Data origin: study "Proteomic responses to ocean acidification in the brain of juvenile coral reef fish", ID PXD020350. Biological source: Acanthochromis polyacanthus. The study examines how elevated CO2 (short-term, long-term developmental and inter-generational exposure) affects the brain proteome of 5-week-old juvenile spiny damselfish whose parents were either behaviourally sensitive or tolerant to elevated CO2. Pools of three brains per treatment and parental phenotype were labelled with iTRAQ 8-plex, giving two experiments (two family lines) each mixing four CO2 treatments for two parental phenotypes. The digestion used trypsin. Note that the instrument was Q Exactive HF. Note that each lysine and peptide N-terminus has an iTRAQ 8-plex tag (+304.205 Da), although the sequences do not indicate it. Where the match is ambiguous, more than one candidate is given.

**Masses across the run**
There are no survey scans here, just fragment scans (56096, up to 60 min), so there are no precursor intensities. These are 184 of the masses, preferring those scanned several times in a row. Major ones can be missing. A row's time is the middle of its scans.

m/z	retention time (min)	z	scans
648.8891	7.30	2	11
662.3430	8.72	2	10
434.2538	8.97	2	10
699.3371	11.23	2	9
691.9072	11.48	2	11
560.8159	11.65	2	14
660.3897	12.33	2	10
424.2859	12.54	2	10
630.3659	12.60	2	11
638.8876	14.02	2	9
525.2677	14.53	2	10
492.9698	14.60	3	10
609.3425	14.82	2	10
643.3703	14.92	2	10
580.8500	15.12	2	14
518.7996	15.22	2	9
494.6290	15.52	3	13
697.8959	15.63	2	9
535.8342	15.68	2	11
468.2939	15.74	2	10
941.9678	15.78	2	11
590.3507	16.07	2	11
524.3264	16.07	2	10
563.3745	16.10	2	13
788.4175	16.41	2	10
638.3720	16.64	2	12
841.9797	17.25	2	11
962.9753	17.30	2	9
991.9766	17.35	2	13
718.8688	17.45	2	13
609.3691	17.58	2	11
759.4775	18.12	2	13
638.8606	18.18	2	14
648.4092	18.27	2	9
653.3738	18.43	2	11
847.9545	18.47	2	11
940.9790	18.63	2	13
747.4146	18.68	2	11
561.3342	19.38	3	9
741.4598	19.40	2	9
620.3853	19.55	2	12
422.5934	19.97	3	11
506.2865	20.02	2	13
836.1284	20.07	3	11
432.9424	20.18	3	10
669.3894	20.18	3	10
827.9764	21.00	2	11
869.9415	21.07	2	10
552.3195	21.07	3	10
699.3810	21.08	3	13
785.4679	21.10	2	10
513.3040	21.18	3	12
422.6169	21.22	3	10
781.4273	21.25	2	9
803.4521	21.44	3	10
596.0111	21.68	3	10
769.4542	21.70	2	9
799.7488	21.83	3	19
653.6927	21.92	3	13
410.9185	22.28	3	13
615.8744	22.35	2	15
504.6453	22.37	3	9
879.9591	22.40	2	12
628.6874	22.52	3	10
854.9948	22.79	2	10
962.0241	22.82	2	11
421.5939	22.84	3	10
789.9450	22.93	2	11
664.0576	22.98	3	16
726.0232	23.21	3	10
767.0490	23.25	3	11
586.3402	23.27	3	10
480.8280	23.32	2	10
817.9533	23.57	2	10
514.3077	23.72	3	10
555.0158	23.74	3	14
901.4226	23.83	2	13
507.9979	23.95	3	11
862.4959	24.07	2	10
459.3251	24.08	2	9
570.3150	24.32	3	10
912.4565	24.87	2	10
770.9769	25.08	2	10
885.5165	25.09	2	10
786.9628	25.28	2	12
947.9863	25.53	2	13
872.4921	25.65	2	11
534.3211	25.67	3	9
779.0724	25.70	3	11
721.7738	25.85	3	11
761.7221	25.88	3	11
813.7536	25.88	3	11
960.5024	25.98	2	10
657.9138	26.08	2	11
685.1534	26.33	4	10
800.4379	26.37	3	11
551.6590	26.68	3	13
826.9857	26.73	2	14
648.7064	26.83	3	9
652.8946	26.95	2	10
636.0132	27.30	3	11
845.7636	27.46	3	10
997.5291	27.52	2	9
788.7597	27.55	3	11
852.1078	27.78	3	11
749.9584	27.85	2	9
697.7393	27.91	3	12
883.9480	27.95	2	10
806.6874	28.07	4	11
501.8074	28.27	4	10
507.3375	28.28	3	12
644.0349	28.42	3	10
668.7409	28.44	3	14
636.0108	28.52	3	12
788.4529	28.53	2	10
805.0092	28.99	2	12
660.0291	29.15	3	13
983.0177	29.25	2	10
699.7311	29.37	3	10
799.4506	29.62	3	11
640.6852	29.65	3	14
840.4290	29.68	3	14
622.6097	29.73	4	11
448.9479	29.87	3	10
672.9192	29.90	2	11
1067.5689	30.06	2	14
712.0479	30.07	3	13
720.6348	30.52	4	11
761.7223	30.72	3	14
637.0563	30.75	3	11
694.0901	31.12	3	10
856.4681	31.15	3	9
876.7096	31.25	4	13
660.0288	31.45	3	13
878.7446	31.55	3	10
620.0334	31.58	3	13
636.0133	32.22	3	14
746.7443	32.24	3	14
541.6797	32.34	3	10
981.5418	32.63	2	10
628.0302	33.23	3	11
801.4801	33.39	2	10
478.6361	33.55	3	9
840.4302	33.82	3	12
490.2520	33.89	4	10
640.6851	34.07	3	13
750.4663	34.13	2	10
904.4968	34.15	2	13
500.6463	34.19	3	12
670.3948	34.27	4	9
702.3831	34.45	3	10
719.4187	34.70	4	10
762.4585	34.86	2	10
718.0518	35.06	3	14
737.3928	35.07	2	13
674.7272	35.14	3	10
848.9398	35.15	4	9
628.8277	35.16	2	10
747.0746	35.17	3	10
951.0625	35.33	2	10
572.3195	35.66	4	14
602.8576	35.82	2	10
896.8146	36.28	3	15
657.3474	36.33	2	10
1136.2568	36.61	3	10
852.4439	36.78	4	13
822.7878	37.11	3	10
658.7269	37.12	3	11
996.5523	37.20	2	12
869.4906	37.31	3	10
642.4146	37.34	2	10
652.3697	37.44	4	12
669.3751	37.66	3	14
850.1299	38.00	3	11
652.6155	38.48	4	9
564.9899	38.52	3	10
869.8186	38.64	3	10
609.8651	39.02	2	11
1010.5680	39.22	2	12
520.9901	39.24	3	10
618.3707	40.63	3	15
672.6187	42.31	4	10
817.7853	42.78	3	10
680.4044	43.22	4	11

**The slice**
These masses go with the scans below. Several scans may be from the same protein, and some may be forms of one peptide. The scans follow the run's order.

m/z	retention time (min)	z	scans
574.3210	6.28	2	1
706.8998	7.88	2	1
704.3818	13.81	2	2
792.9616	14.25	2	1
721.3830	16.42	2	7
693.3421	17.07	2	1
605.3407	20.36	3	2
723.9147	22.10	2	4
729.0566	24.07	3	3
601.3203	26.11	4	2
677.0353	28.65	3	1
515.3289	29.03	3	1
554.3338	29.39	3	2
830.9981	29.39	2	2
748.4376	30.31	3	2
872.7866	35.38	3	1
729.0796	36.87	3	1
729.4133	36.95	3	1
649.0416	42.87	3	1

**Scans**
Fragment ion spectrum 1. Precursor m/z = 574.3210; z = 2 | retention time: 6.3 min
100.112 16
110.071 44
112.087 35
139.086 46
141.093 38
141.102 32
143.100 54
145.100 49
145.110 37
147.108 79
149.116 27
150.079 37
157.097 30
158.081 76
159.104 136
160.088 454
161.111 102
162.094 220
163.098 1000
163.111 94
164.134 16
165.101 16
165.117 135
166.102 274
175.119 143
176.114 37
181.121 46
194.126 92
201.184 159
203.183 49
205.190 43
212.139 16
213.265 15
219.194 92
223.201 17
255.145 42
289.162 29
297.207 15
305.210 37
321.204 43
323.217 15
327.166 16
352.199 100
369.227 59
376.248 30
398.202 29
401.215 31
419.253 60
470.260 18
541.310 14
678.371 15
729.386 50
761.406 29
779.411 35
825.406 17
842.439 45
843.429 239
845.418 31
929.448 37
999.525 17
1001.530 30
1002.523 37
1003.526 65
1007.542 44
Best candidate: NSTATPPR (90%)
Protein: Juxtaposed with another zinc finger protein 1 (JAZF1, A0A3Q1FPG7)
Fragment ions:
112.087,immonium R-NH3
175.119,y(1)
255.145,y(2)-NH3
305.210,cleaved tag
352.199,y(3)-NH3
369.227,y(3)
419.253,b(1)
541.310,y(5)
678.371,b(4)
729.386,y(7)
761.406,b(5)-H2O
779.411,b(5)

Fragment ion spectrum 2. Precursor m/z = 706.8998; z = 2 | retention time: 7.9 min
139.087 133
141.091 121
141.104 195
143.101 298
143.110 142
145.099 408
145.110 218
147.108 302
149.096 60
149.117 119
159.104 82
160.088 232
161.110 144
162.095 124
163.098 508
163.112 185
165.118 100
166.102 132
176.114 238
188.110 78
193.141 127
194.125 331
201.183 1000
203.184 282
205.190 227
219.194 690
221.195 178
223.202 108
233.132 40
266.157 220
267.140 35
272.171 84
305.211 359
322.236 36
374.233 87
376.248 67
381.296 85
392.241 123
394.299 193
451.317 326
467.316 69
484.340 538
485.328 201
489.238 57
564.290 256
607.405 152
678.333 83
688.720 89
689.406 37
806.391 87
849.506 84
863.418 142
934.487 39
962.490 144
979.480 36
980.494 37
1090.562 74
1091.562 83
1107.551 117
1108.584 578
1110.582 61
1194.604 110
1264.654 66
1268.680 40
Best candidate: SGDNQGVK (90%)
Protein: Diacylglycerol kinase (A0A3Q1G5Z0)
Fragment ions:
305.211,cleaved tag
392.241,b(1)
451.317,y(1)
564.290,b(3)
607.405,y(3)
678.333,b(4)
806.391,b(5)
849.506,y(5)
863.418,b(6)
934.487,a(7)
962.490,b(7)

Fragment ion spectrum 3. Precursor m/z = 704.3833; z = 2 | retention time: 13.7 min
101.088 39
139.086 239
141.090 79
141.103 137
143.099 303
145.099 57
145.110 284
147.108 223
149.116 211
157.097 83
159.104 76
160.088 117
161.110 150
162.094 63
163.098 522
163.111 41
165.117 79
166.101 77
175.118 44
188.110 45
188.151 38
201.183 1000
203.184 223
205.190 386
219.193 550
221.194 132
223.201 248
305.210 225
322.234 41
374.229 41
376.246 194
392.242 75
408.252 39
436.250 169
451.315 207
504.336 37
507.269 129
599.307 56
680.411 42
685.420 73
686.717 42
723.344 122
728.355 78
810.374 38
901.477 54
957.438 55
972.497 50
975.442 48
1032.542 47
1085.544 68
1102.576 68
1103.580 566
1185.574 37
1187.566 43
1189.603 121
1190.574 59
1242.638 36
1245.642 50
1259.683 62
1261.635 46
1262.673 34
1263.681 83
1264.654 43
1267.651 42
Best candidate: SDTDSFK (90%)
Protein: Carnitine O-palmitoyltransferase 2, mitochondrial (A0A3Q1G4W2)
Fragment ions:
305.210,cleaved tag
392.242,b(1)
451.315,y(1)
507.269,b(2)
685.420,y(3)
723.344,b(4)
810.374,b(5)
901.477,y(5)
957.438,b(6)

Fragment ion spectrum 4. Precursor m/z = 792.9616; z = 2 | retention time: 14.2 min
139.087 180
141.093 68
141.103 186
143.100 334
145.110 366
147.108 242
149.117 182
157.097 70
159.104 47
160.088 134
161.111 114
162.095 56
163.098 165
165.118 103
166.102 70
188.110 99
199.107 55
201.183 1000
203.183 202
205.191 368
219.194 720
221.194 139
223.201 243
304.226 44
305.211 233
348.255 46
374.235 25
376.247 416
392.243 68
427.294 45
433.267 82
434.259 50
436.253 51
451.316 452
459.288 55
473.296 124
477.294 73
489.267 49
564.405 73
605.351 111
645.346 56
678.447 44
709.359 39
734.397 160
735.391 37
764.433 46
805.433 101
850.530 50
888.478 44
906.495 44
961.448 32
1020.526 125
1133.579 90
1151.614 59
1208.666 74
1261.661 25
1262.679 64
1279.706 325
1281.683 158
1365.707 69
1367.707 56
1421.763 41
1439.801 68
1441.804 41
Best candidate: ATQEATNLK picked at isotope +1 (99%)
Protein: Cytoplasmic phosphatidylinositol transfer protein 1 (A0A3Q1HX99)
Fragment ions:
305.211,cleaved tag
348.255,a(1)
376.247,b(1)
451.316,y(1)
459.288,b(2)-H2O
477.294,b(2)
564.405,y(2)
605.351,b(3)
678.447,y(3)
734.397,b(4)
805.433,b(5)
850.530,y(5)
888.478,b(6)-H2O
906.495,b(6)
1020.526,b(7)
1208.666,y(8)

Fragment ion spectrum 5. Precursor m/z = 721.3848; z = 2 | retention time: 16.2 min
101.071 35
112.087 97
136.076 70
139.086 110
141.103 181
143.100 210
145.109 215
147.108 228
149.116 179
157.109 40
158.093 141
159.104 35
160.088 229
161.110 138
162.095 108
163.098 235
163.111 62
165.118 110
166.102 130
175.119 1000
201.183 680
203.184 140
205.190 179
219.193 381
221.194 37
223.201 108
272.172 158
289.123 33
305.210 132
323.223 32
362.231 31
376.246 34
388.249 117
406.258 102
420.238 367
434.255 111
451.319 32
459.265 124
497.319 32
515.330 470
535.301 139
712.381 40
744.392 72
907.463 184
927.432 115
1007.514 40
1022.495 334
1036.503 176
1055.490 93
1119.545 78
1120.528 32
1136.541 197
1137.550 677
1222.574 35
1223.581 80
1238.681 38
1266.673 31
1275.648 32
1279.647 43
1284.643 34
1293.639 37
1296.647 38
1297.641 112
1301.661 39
Best candidate: TEYNDQLVR (99%)
Protein: Carnitine O-palmitoyltransferase 2, mitochondrial (A0A3Q1G4W2)
Fragment ions:
101.071,immonium Q
112.087,immonium R-NH3
136.076,immonium Y
157.109,y(1)-H2O
158.093,y(1)-NH3
175.119,y(1)
305.210,cleaved tag
406.258,b(1)
497.319,y(4)-H2O
515.330,y(4)
535.301,b(2)
712.381,precursor-H2O 2+
744.392,y(6)
907.463,y(7)
927.432,b(5)
1036.503,y(8)
1055.490,b(6)

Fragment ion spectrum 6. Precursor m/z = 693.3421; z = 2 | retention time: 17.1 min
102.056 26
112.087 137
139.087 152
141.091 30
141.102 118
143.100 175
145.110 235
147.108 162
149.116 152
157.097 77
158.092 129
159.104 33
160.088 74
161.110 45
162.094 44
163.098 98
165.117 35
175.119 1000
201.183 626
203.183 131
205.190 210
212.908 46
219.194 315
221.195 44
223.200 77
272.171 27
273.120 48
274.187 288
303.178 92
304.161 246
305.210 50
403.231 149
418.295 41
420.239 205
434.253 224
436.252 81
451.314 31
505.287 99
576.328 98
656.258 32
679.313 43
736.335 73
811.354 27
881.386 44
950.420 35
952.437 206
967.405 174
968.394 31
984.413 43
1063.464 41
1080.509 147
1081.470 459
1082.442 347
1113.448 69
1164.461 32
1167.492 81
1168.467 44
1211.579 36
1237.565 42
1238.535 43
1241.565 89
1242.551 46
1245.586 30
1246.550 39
Best candidate: EAAMGQGFDR (99%)
Protein: Carnitine O-palmitoyltransferase 2, mitochondrial (A0A3Q1G4W2)
Fragment ions:
102.056,immonium E
112.087,immonium R-NH3
158.092,y(1)-NH3
175.119,y(1)
273.120,y(2)-NH3
305.210,cleaved tag
434.253,b(1)
505.287,b(2)
576.328,b(3)
679.313,y(6)
881.386,y(8)
952.437,y(9)
1211.579,b(9)

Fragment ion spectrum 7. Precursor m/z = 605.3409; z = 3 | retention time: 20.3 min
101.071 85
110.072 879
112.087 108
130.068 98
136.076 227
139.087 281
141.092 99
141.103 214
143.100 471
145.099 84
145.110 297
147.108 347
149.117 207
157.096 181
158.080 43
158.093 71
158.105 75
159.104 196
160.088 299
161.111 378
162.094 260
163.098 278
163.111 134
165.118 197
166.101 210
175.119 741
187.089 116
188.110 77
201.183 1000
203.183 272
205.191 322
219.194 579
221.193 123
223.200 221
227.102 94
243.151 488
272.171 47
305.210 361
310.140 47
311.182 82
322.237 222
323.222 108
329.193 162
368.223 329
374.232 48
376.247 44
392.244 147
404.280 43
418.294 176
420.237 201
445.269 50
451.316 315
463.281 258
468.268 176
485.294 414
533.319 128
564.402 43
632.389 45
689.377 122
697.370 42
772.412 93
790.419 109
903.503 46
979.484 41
Best candidate: SAPETLTLPDPGRR (99%)
Protein: Cytoplasmic phosphatidylinositol transfer protein 1 (A0A3Q1HX99)
Fragment ions:
112.087,immonium R-NH3
158.093,y(1)-NH3
175.119,y(1)
243.151,y(4) 2+
305.210,cleaved tag
310.140,PDP internal
311.182,PGR internal
392.244,b(1)
445.269,b(2)-H2O
463.281,b(2)
468.268,y(4)-NH3
485.294,y(4)
689.377,b(4)
697.370,y(6)
772.412,b(5)-H2O
790.419,b(5)
903.503,b(6)

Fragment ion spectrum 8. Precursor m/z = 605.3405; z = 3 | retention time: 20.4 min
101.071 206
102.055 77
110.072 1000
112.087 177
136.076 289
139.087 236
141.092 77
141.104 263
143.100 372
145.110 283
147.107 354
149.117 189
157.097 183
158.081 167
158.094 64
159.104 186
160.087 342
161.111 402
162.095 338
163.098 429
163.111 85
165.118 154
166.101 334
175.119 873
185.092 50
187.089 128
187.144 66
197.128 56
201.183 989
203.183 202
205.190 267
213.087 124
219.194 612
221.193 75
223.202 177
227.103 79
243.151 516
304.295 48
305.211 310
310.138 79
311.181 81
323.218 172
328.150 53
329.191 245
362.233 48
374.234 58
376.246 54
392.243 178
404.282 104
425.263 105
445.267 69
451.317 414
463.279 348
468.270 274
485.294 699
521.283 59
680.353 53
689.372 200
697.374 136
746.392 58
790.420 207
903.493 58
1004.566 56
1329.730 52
The same precursor as scan 7 and at about the same time. Shared peaks include that scan's b(2), b(4), b(5), b(6), y(1), y(4), y(4) 2+ and y(6).
Best candidate: SAPETLTLPDPGRR (99%)
Protein: Cytoplasmic phosphatidylinositol transfer protein 1 (A0A3Q1HX99)
Fragment ions:
102.055,immonium E
112.087,immonium R-NH3
158.094,y(1)-NH3
175.119,y(1)
243.151,y(4) 2+
305.211,cleaved tag
310.138,PDP internal
311.181,PGR internal
328.150,PET internal
392.243,b(1)
445.267,b(2)-H2O
463.279,b(2)
468.270,y(4)-NH3
485.294,y(4)
680.353,y(6)-NH3
689.372,b(4)
697.374,y(6)
790.420,b(5)
903.493,b(6)
1004.566,b(7)
1329.730,b(10)

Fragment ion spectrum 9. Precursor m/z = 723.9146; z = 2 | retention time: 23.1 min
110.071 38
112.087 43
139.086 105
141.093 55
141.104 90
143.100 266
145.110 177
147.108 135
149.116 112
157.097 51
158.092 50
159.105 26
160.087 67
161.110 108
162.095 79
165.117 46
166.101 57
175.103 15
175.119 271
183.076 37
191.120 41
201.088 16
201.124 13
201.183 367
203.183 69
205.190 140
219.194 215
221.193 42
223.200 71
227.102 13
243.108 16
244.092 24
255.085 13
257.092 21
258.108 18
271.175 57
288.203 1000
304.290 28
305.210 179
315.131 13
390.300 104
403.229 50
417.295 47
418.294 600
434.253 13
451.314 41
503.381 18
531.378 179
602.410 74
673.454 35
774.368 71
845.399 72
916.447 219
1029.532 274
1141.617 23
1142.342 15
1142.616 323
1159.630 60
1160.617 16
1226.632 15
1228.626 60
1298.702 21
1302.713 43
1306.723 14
Best candidate: LIAAGNAEDLR (99%)
Protein: Carnitine O-palmitoyltransferase 2, mitochondrial (A0A3Q1G4W2)
Fragment ions:
112.087,immonium R-NH3
158.092,y(1)-NH3
175.119,y(1)
183.076,AE-H2O internal
201.088,AE internal
243.108,AGN internal
271.175,y(2)-NH3
288.203,y(2)
305.210,cleaved tag
315.131,NAE internal
390.300,a(1)
403.229,y(3)
418.294,b(1)
503.381,a(2)
531.378,b(2)
602.410,b(3)
673.454,b(4)
774.368,y(7)
845.399,y(8)
916.447,y(9)
1029.532,y(10)
1141.617,b(9)-H2O
1159.630,b(9)

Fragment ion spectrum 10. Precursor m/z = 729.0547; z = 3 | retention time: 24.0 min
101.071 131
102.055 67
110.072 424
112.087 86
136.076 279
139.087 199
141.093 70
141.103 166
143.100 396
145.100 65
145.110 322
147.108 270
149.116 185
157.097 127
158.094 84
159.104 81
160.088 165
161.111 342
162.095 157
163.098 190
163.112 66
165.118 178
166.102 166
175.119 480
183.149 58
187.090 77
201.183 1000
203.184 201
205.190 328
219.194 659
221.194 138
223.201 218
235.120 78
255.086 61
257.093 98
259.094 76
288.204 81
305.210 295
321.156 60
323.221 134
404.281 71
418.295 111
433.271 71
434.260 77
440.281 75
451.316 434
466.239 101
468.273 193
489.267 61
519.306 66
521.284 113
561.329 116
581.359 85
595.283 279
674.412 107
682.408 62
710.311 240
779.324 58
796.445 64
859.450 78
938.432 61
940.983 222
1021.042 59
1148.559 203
Best candidate: YLTAQRPLLDDEQYR (99%)
Protein: Carnitine O-palmitoyltransferase 2, mitochondrial (A0A3Q1G4W2)
Fragment ions:
101.071,immonium Q
102.055,immonium E
112.087,immonium R-NH3
136.076,immonium Y
158.094,y(1)-NH3
175.119,y(1)
321.156,y(2)-NH3
440.281,a(1)
466.239,y(3)
468.273,b(1)
519.306,b(6) 2+
581.359,b(2)
595.283,y(4)
682.408,b(3)
710.311,y(5)
859.450,y(14) 2+
938.432,y(7)
1148.559,y(9)

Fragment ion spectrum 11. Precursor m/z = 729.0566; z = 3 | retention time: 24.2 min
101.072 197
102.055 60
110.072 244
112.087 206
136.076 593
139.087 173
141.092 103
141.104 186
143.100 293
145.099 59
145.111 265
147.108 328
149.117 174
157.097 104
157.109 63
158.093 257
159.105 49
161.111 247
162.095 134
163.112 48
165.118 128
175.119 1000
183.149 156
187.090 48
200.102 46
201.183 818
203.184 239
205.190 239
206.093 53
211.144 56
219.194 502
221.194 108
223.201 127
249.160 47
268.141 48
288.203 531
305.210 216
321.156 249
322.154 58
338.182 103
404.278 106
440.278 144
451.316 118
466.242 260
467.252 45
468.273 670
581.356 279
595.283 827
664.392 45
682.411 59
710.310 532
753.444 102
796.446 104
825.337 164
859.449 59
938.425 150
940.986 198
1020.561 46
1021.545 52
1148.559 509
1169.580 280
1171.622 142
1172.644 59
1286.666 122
Same precursor as scan 10 and at about the same time. The peaks in common include scan 10's b(3), y(1), y(3), y(4), y(5), y(7), y(9) and y(14) 2+.
Best candidate: YLTAQRPLLDDEQYR (99%)
Protein: Carnitine O-palmitoyltransferase 2, mitochondrial (A0A3Q1G4W2)
Fragment ions:
101.072,immonium Q
102.055,immonium E
112.087,immonium R-NH3
136.076,immonium Y
157.109,y(1)-H2O
158.093,y(1)-NH3
175.119,y(1)
183.149,PL-CO internal
200.102,AQ internal
211.144,PL internal
305.210,cleaved tag
321.156,y(2)-NH3
338.182,y(2)
440.278,a(1)
466.242,y(3)
468.273,b(1)
581.356,b(2)
595.283,y(4)
664.392,b(3)-H2O
682.411,b(3)
710.310,y(5)
753.444,b(4)
825.337,y(6)
859.449,y(14) 2+
938.425,y(7)
1148.559,y(9)
1286.666,y(10)-H2O

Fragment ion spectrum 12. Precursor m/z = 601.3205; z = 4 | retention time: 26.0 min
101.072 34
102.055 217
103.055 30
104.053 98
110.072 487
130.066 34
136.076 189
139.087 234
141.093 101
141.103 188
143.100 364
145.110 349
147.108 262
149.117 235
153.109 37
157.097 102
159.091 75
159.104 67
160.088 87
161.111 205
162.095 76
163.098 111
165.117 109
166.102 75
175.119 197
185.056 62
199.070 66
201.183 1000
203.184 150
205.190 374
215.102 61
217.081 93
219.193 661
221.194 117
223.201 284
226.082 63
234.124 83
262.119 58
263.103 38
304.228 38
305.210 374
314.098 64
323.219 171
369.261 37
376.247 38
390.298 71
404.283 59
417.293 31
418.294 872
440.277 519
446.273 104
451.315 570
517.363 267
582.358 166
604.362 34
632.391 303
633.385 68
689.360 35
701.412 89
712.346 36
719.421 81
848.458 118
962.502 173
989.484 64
Best candidate: unknown

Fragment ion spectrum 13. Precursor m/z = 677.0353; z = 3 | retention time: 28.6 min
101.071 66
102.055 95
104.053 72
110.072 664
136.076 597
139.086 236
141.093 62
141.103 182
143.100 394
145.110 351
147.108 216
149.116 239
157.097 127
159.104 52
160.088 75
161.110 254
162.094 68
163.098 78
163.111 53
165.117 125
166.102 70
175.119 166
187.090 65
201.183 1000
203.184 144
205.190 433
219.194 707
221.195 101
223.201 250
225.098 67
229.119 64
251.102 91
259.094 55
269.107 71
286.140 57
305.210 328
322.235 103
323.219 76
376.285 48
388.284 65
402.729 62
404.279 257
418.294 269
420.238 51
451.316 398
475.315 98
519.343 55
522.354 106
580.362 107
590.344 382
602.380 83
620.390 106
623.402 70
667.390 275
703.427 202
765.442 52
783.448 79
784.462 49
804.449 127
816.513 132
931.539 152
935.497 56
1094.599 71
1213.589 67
Best candidate: unidentified

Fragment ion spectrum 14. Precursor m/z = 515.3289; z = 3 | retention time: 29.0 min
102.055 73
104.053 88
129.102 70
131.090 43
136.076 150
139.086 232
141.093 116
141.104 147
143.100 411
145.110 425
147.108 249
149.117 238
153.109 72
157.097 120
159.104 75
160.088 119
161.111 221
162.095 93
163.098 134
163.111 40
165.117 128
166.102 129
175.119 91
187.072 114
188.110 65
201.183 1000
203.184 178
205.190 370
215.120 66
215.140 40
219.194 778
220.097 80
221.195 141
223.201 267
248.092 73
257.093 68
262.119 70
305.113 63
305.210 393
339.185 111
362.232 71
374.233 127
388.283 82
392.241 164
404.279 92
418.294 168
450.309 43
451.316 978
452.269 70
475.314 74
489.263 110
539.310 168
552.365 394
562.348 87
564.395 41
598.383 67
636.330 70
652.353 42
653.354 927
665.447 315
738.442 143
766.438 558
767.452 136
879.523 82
Best candidate: SFNLILTK (99%)
Protein: Carnitine O-palmitoyltransferase 2, mitochondrial (A0A3Q1G4W2)
Fragment ions:
305.210,cleaved tag
392.241,b(1)
451.316,y(1)
539.310,b(2)
552.365,y(2)
636.330,b(3)-NH3
653.354,b(3)
665.447,y(3)
738.442,a(4)
766.438,b(4)
879.523,b(5)

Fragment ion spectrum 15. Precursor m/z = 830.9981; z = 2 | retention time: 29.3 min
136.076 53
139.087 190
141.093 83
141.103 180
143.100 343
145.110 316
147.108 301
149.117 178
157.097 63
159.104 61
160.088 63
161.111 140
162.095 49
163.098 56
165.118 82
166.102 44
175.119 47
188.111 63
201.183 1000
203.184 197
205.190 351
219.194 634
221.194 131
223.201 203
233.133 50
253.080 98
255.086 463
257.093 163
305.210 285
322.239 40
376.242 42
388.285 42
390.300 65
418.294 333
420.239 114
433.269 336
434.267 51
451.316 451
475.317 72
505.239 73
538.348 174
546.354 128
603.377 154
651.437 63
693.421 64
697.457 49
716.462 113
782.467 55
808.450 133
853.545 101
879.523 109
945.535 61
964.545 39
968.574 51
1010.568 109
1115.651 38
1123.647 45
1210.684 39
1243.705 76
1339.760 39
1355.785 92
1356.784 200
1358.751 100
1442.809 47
Best candidate: IGQLYMISK (99%)
Protein: Cytoplasmic phosphatidylinositol transfer protein 1 (A0A3Q1HX99)
Fragment ions:
136.076,immonium Y
305.210,cleaved tag
390.300,a(1)
418.294,b(1)
451.316,y(1)
475.317,b(2)
538.348,y(2)
603.377,b(3)
651.437,y(3)
716.462,b(4)
782.467,y(4)
879.523,b(5)
945.535,y(5)
1010.568,b(6)
1123.647,b(7)
1210.684,b(8)
1243.705,y(8)

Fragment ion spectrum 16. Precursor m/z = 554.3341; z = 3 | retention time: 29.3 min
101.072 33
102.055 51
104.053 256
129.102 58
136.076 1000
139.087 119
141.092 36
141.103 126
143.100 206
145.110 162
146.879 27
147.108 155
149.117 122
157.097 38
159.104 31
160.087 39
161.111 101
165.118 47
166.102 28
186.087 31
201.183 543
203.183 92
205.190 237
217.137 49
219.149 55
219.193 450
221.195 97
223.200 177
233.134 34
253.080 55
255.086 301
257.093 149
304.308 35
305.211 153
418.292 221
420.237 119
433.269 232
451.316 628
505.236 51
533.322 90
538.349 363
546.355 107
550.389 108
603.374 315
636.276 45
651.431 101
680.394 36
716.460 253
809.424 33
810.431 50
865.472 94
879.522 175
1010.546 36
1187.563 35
The same neutral mass as scan 15, in a different charge state and at about the same time. Shared peaks include scan 15's b(1), b(3), b(4), b(5), b(6), y(1), y(2) and y(3).
Best candidate: IGQLYMISK (98%)
Protein: Cytoplasmic phosphatidylinositol transfer protein 1 (A0A3Q1HX99)
Fragment ions:
101.072,immonium Q
104.053,immonium M
136.076,immonium Y
186.087,GQ internal
305.211,cleaved tag
418.292,b(1)
451.316,y(1)
538.349,y(2)
603.374,b(3)
651.431,y(3)
716.460,b(4)
879.522,b(5)
1010.546,b(6)

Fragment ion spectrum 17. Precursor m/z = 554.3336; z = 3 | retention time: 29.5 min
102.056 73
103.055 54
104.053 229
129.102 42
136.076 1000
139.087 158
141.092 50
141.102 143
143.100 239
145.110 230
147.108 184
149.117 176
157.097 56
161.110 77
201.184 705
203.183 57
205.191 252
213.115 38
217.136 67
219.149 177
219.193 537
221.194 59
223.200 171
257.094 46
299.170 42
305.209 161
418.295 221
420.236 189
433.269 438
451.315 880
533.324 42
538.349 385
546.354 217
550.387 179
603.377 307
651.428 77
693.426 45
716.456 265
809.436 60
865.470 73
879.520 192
Same precursor as scan 16 and at about the same time. The peaks in common include that scan's b(1), b(3), b(4), b(5), y(1), y(2) and y(3).
Best candidate: IGQLYMISK (98%)
Protein: Cytoplasmic phosphatidylinositol transfer protein 1 (A0A3Q1HX99)
Fragment ions:
104.053,immonium M
136.076,immonium Y
299.170,GQL internal
305.209,cleaved tag
418.295,b(1)
451.315,y(1)
538.349,y(2)
603.377,b(3)
651.428,y(3)
716.456,b(4)
879.520,b(5)

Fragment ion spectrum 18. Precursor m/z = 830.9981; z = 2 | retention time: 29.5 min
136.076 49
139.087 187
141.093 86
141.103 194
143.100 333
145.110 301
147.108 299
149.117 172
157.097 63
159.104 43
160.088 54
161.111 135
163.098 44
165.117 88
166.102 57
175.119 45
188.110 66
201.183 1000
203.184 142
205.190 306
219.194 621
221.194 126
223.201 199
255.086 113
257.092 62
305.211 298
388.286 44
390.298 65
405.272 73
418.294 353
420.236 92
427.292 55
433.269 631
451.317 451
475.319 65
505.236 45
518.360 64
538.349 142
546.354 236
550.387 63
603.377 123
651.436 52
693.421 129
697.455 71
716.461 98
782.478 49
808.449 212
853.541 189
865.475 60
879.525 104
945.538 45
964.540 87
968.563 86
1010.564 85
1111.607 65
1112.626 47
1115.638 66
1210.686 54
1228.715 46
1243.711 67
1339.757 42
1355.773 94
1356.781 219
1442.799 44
Same precursor as scan 15 and at about the same time. Recurring here: that scan's b(6), b(8), y(1), y(2), y(3), y(4), y(5) and y(8).
Best candidate: IGQLYMISK (99%)
Protein: Cytoplasmic phosphatidylinositol transfer protein 1 (A0A3Q1HX99)
Fragment ions:
136.076,immonium Y
305.211,cleaved tag
390.298,a(1)
418.294,b(1)
451.317,y(1)
475.319,b(2)
538.349,y(2)
603.377,b(3)
651.436,y(3)
716.461,b(4)
782.478,y(4)
879.525,b(5)
945.538,y(5)
1010.564,b(6)
1210.686,b(8)
1243.711,y(8)

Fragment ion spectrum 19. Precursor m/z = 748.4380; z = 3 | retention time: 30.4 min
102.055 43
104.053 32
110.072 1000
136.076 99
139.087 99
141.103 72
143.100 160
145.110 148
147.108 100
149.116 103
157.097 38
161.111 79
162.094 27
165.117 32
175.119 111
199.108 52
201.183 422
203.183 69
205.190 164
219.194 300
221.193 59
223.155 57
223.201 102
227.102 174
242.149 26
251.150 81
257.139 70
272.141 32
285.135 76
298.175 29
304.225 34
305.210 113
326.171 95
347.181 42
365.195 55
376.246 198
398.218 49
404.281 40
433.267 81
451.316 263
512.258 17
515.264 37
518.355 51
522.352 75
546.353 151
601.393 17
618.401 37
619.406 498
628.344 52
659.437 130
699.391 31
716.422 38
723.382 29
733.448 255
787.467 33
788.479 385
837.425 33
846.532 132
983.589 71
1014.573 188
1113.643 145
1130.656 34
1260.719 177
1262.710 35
Best candidate: AGLLEPEVFHLNPAK (99%)
Protein: Carnitine O-palmitoyltransferase 2, mitochondrial (A0A3Q1G4W2)
Fragment ions:
102.055,immonium E
110.072,immonium H
199.108,EP-CO internal
223.155,HL-CO internal
227.102,EP internal
251.150,HL internal
257.139,FH-CO internal
285.135,FH internal
305.210,cleaved tag
326.171,PEV internal
365.195,HLN internal
376.246,b(1)
398.218,FHL internal
433.267,b(2)
451.316,y(1)
512.258,FHLN internal
518.355,a(3)
522.352,y(2)
546.353,b(3)
601.393,y(3)-H2O
619.406,y(3)
659.437,b(4)
699.391,b(10) 2+
716.422,y(4)-NH3
723.382,PEVFHL internal
733.448,y(4)
788.479,b(5)
846.532,y(5)
983.589,y(6)
1014.573,b(7)
1113.643,b(8)
1130.656,y(7)
1260.719,b(9)

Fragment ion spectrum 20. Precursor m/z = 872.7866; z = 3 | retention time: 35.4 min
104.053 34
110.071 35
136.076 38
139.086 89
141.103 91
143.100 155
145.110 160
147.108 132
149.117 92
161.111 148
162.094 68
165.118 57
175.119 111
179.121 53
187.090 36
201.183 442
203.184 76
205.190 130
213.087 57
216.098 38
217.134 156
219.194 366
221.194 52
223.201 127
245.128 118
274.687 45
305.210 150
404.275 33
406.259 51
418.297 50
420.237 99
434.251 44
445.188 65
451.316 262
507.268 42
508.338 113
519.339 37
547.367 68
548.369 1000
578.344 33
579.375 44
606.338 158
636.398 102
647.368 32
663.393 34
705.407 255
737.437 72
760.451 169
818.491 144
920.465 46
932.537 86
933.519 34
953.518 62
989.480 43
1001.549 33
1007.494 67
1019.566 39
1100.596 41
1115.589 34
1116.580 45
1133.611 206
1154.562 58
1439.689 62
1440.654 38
Best candidate: DSVVLNSNPFMSFNPDPK (99%)
Protein: Carnitine O-palmitoyltransferase 2, mitochondrial (A0A3Q1G4W2)
Fragment ions:
104.053,immonium M
274.687,y(2) 2+
305.210,cleaved tag
420.237,b(1)
451.316,y(1)
507.268,b(2)
548.369,y(2)
578.344,a(3)
606.338,b(3)
663.393,y(3)
705.407,b(4)
760.451,y(4)
818.491,b(5)
932.537,b(6)
1001.549,b(7)-H2O
1019.566,b(7)
1115.589,b(8)-H2O
1116.580,b(8)-NH3
1133.611,b(8)

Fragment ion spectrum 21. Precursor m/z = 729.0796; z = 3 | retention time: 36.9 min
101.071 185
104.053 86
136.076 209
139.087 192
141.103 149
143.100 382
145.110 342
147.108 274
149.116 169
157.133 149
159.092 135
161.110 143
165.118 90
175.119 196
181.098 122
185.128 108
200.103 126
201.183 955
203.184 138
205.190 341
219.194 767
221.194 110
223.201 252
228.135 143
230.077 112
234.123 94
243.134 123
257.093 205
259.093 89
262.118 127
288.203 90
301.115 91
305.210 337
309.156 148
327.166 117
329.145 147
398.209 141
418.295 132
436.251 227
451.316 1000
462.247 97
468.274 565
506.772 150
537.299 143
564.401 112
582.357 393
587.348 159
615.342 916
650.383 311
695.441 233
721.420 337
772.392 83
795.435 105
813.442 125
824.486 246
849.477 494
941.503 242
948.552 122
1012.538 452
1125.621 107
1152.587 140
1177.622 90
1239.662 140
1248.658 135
Best candidate: MTLAQVNDAIELMK (99%)
Protein: Alcohol dehydrogenase 1-like (A0A3Q1GS87)
Fragment ions:
101.071,immonium Q
104.053,immonium M
301.115,NDA internal
305.210,cleaved tag
329.145,VND internal
436.251,b(1)
451.316,y(1)
537.299,b(2)
582.357,y(2)
650.383,b(3)
695.441,y(3)
721.420,b(4)
824.486,y(4)
849.477,b(5)
948.552,b(6)
1177.622,b(8)
1248.658,b(9)

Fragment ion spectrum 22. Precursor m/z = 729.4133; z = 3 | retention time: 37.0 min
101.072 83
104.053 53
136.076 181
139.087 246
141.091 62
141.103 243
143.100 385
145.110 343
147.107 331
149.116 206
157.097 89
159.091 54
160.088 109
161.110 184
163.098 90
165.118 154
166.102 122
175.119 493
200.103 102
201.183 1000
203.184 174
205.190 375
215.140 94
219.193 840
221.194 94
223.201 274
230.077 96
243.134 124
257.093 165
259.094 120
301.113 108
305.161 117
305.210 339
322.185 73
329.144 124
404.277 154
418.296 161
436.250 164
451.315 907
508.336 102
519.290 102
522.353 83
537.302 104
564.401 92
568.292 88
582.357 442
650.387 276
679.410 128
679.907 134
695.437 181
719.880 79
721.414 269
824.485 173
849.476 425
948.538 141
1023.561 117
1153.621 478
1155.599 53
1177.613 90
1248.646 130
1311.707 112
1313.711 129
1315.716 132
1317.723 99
Best candidate: MTLAQVNDAIELMK picked at isotope +1 (99%)
Protein: Alcohol dehydrogenase 1-like (A0A3Q1GS87)
Fragment ions:
101.072,immonium Q
104.053,immonium M
301.113,NDA internal
305.210,cleaved tag
329.144,VND internal
436.250,b(1)
451.315,y(1)
519.290,b(2)-H2O
537.302,b(2)
582.357,y(2)
650.387,b(3)
695.437,y(3)
721.414,b(4)
824.485,y(4)
849.476,b(5)
948.538,b(6)
1177.613,b(8)
1248.646,b(9)

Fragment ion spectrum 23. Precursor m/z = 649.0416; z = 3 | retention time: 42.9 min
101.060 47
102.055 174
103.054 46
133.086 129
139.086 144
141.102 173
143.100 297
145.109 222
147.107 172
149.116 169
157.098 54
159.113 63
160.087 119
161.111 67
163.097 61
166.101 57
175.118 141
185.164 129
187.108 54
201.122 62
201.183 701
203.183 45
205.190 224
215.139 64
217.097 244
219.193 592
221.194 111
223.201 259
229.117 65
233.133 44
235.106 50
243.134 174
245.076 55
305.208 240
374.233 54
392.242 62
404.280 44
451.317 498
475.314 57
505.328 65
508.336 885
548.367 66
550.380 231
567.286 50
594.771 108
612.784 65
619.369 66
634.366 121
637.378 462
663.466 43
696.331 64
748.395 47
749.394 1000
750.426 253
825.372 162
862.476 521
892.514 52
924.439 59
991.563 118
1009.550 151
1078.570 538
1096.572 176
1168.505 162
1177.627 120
Best candidate: SLEDIFSVLEGK (99%)
Protein: Carnitine O-palmitoyltransferase 2, mitochondrial (A0A3Q1G4W2)
Fragment ions:
102.055,immonium E
159.113,SV-CO internal
187.108,SV internal
201.122,DI-CO internal
215.139,LE-CO internal
217.097,FS-H2O internal
229.117,DI internal
235.106,FS internal
243.134,LE internal
245.076,ED internal
305.208,cleaved tag
392.242,b(1)
451.317,y(1)
505.328,b(2)
508.336,y(2)
619.369,y(3)-H2O
634.366,b(3)
637.378,y(3)
749.394,b(4)
862.476,b(5)
1009.550,b(6)
1078.570,b(7)-H2O
1096.572,b(7)
1177.627,b(8)-H2O

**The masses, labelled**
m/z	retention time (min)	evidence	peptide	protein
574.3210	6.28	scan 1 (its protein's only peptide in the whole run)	NSTATPPR	JAZF1 (rests on one peptide)
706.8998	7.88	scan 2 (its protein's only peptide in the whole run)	SGDNQGVK	Diacylglycerol kinase (A0A3Q1G5Z0) (rests on one peptide)
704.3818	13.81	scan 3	SDTDSFK	Carnitine O-palmitoyltransferase 2, mitochondrial (A0A3Q1G4W2)
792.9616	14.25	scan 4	ATQEATNLK picked at isotope +1	Cytoplasmic phosphatidylinositol transfer protein 1 (A0A3Q1HX99)
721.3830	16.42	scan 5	TEYNDQLVR	Carnitine O-palmitoyltransferase 2, mitochondrial (A0A3Q1G4W2)
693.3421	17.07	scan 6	EAAMGQGFDR	Carnitine O-palmitoyltransferase 2, mitochondrial (A0A3Q1G4W2)
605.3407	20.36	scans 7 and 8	SAPETLTLPDPGRR	Cytoplasmic phosphatidylinositol transfer protein 1 (A0A3Q1HX99)
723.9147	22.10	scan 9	LIAAGNAEDLR	Carnitine O-palmitoyltransferase 2, mitochondrial (A0A3Q1G4W2)
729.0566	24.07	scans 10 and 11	YLTAQRPLLDDEQYR	Carnitine O-palmitoyltransferase 2, mitochondrial (A0A3Q1G4W2)
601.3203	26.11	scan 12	not assigned	-
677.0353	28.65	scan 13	not assigned	-
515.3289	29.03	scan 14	SFNLILTK	Carnitine O-palmitoyltransferase 2, mitochondrial (A0A3Q1G4W2)
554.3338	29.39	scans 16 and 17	IGQLYMISK	Cytoplasmic phosphatidylinositol transfer protein 1 (A0A3Q1HX99)
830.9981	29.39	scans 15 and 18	IGQLYMISK	Cytoplasmic phosphatidylinositol transfer protein 1 (A0A3Q1HX99)
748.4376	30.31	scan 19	AGLLEPEVFHLNPAK	Carnitine O-palmitoyltransferase 2, mitochondrial (A0A3Q1G4W2)
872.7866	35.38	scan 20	DSVVLNSNPFMSFNPDPK	Carnitine O-palmitoyltransferase 2, mitochondrial (A0A3Q1G4W2)
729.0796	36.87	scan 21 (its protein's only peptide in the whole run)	MTLAQVNDAIELMK	Alcohol dehydrogenase 1-like (A0A3Q1GS87) (rests on one peptide)
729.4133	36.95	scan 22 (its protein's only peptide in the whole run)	MTLAQVNDAIELMK picked at isotope +1	Alcohol dehydrogenase 1-like (A0A3Q1GS87) (rests on one peptide)
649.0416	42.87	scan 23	SLEDIFSVLEGK	Carnitine O-palmitoyltransferase 2, mitochondrial (A0A3Q1G4W2)

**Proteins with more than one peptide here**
- Scans 3, 5, 6, 9, 10, 11, 14, 19, 20 and 23: 9 peptides of Carnitine O-palmitoyltransferase 2, mitochondrial (A0A3Q1G4W2). These scans cover residues 74-88, 135-161, 178-199, 316-326, 365-372, 555-564 and 653-664 of its 667 residues.
- Scans 4, 7, 8, 15, 16, 17 and 18: 3 peptides of Cytoplasmic phosphatidylinositol transfer protein 1 (A0A3Q1HX99). These scans cover residues 22-30, 257-265 and 315-328 of its 347 residues.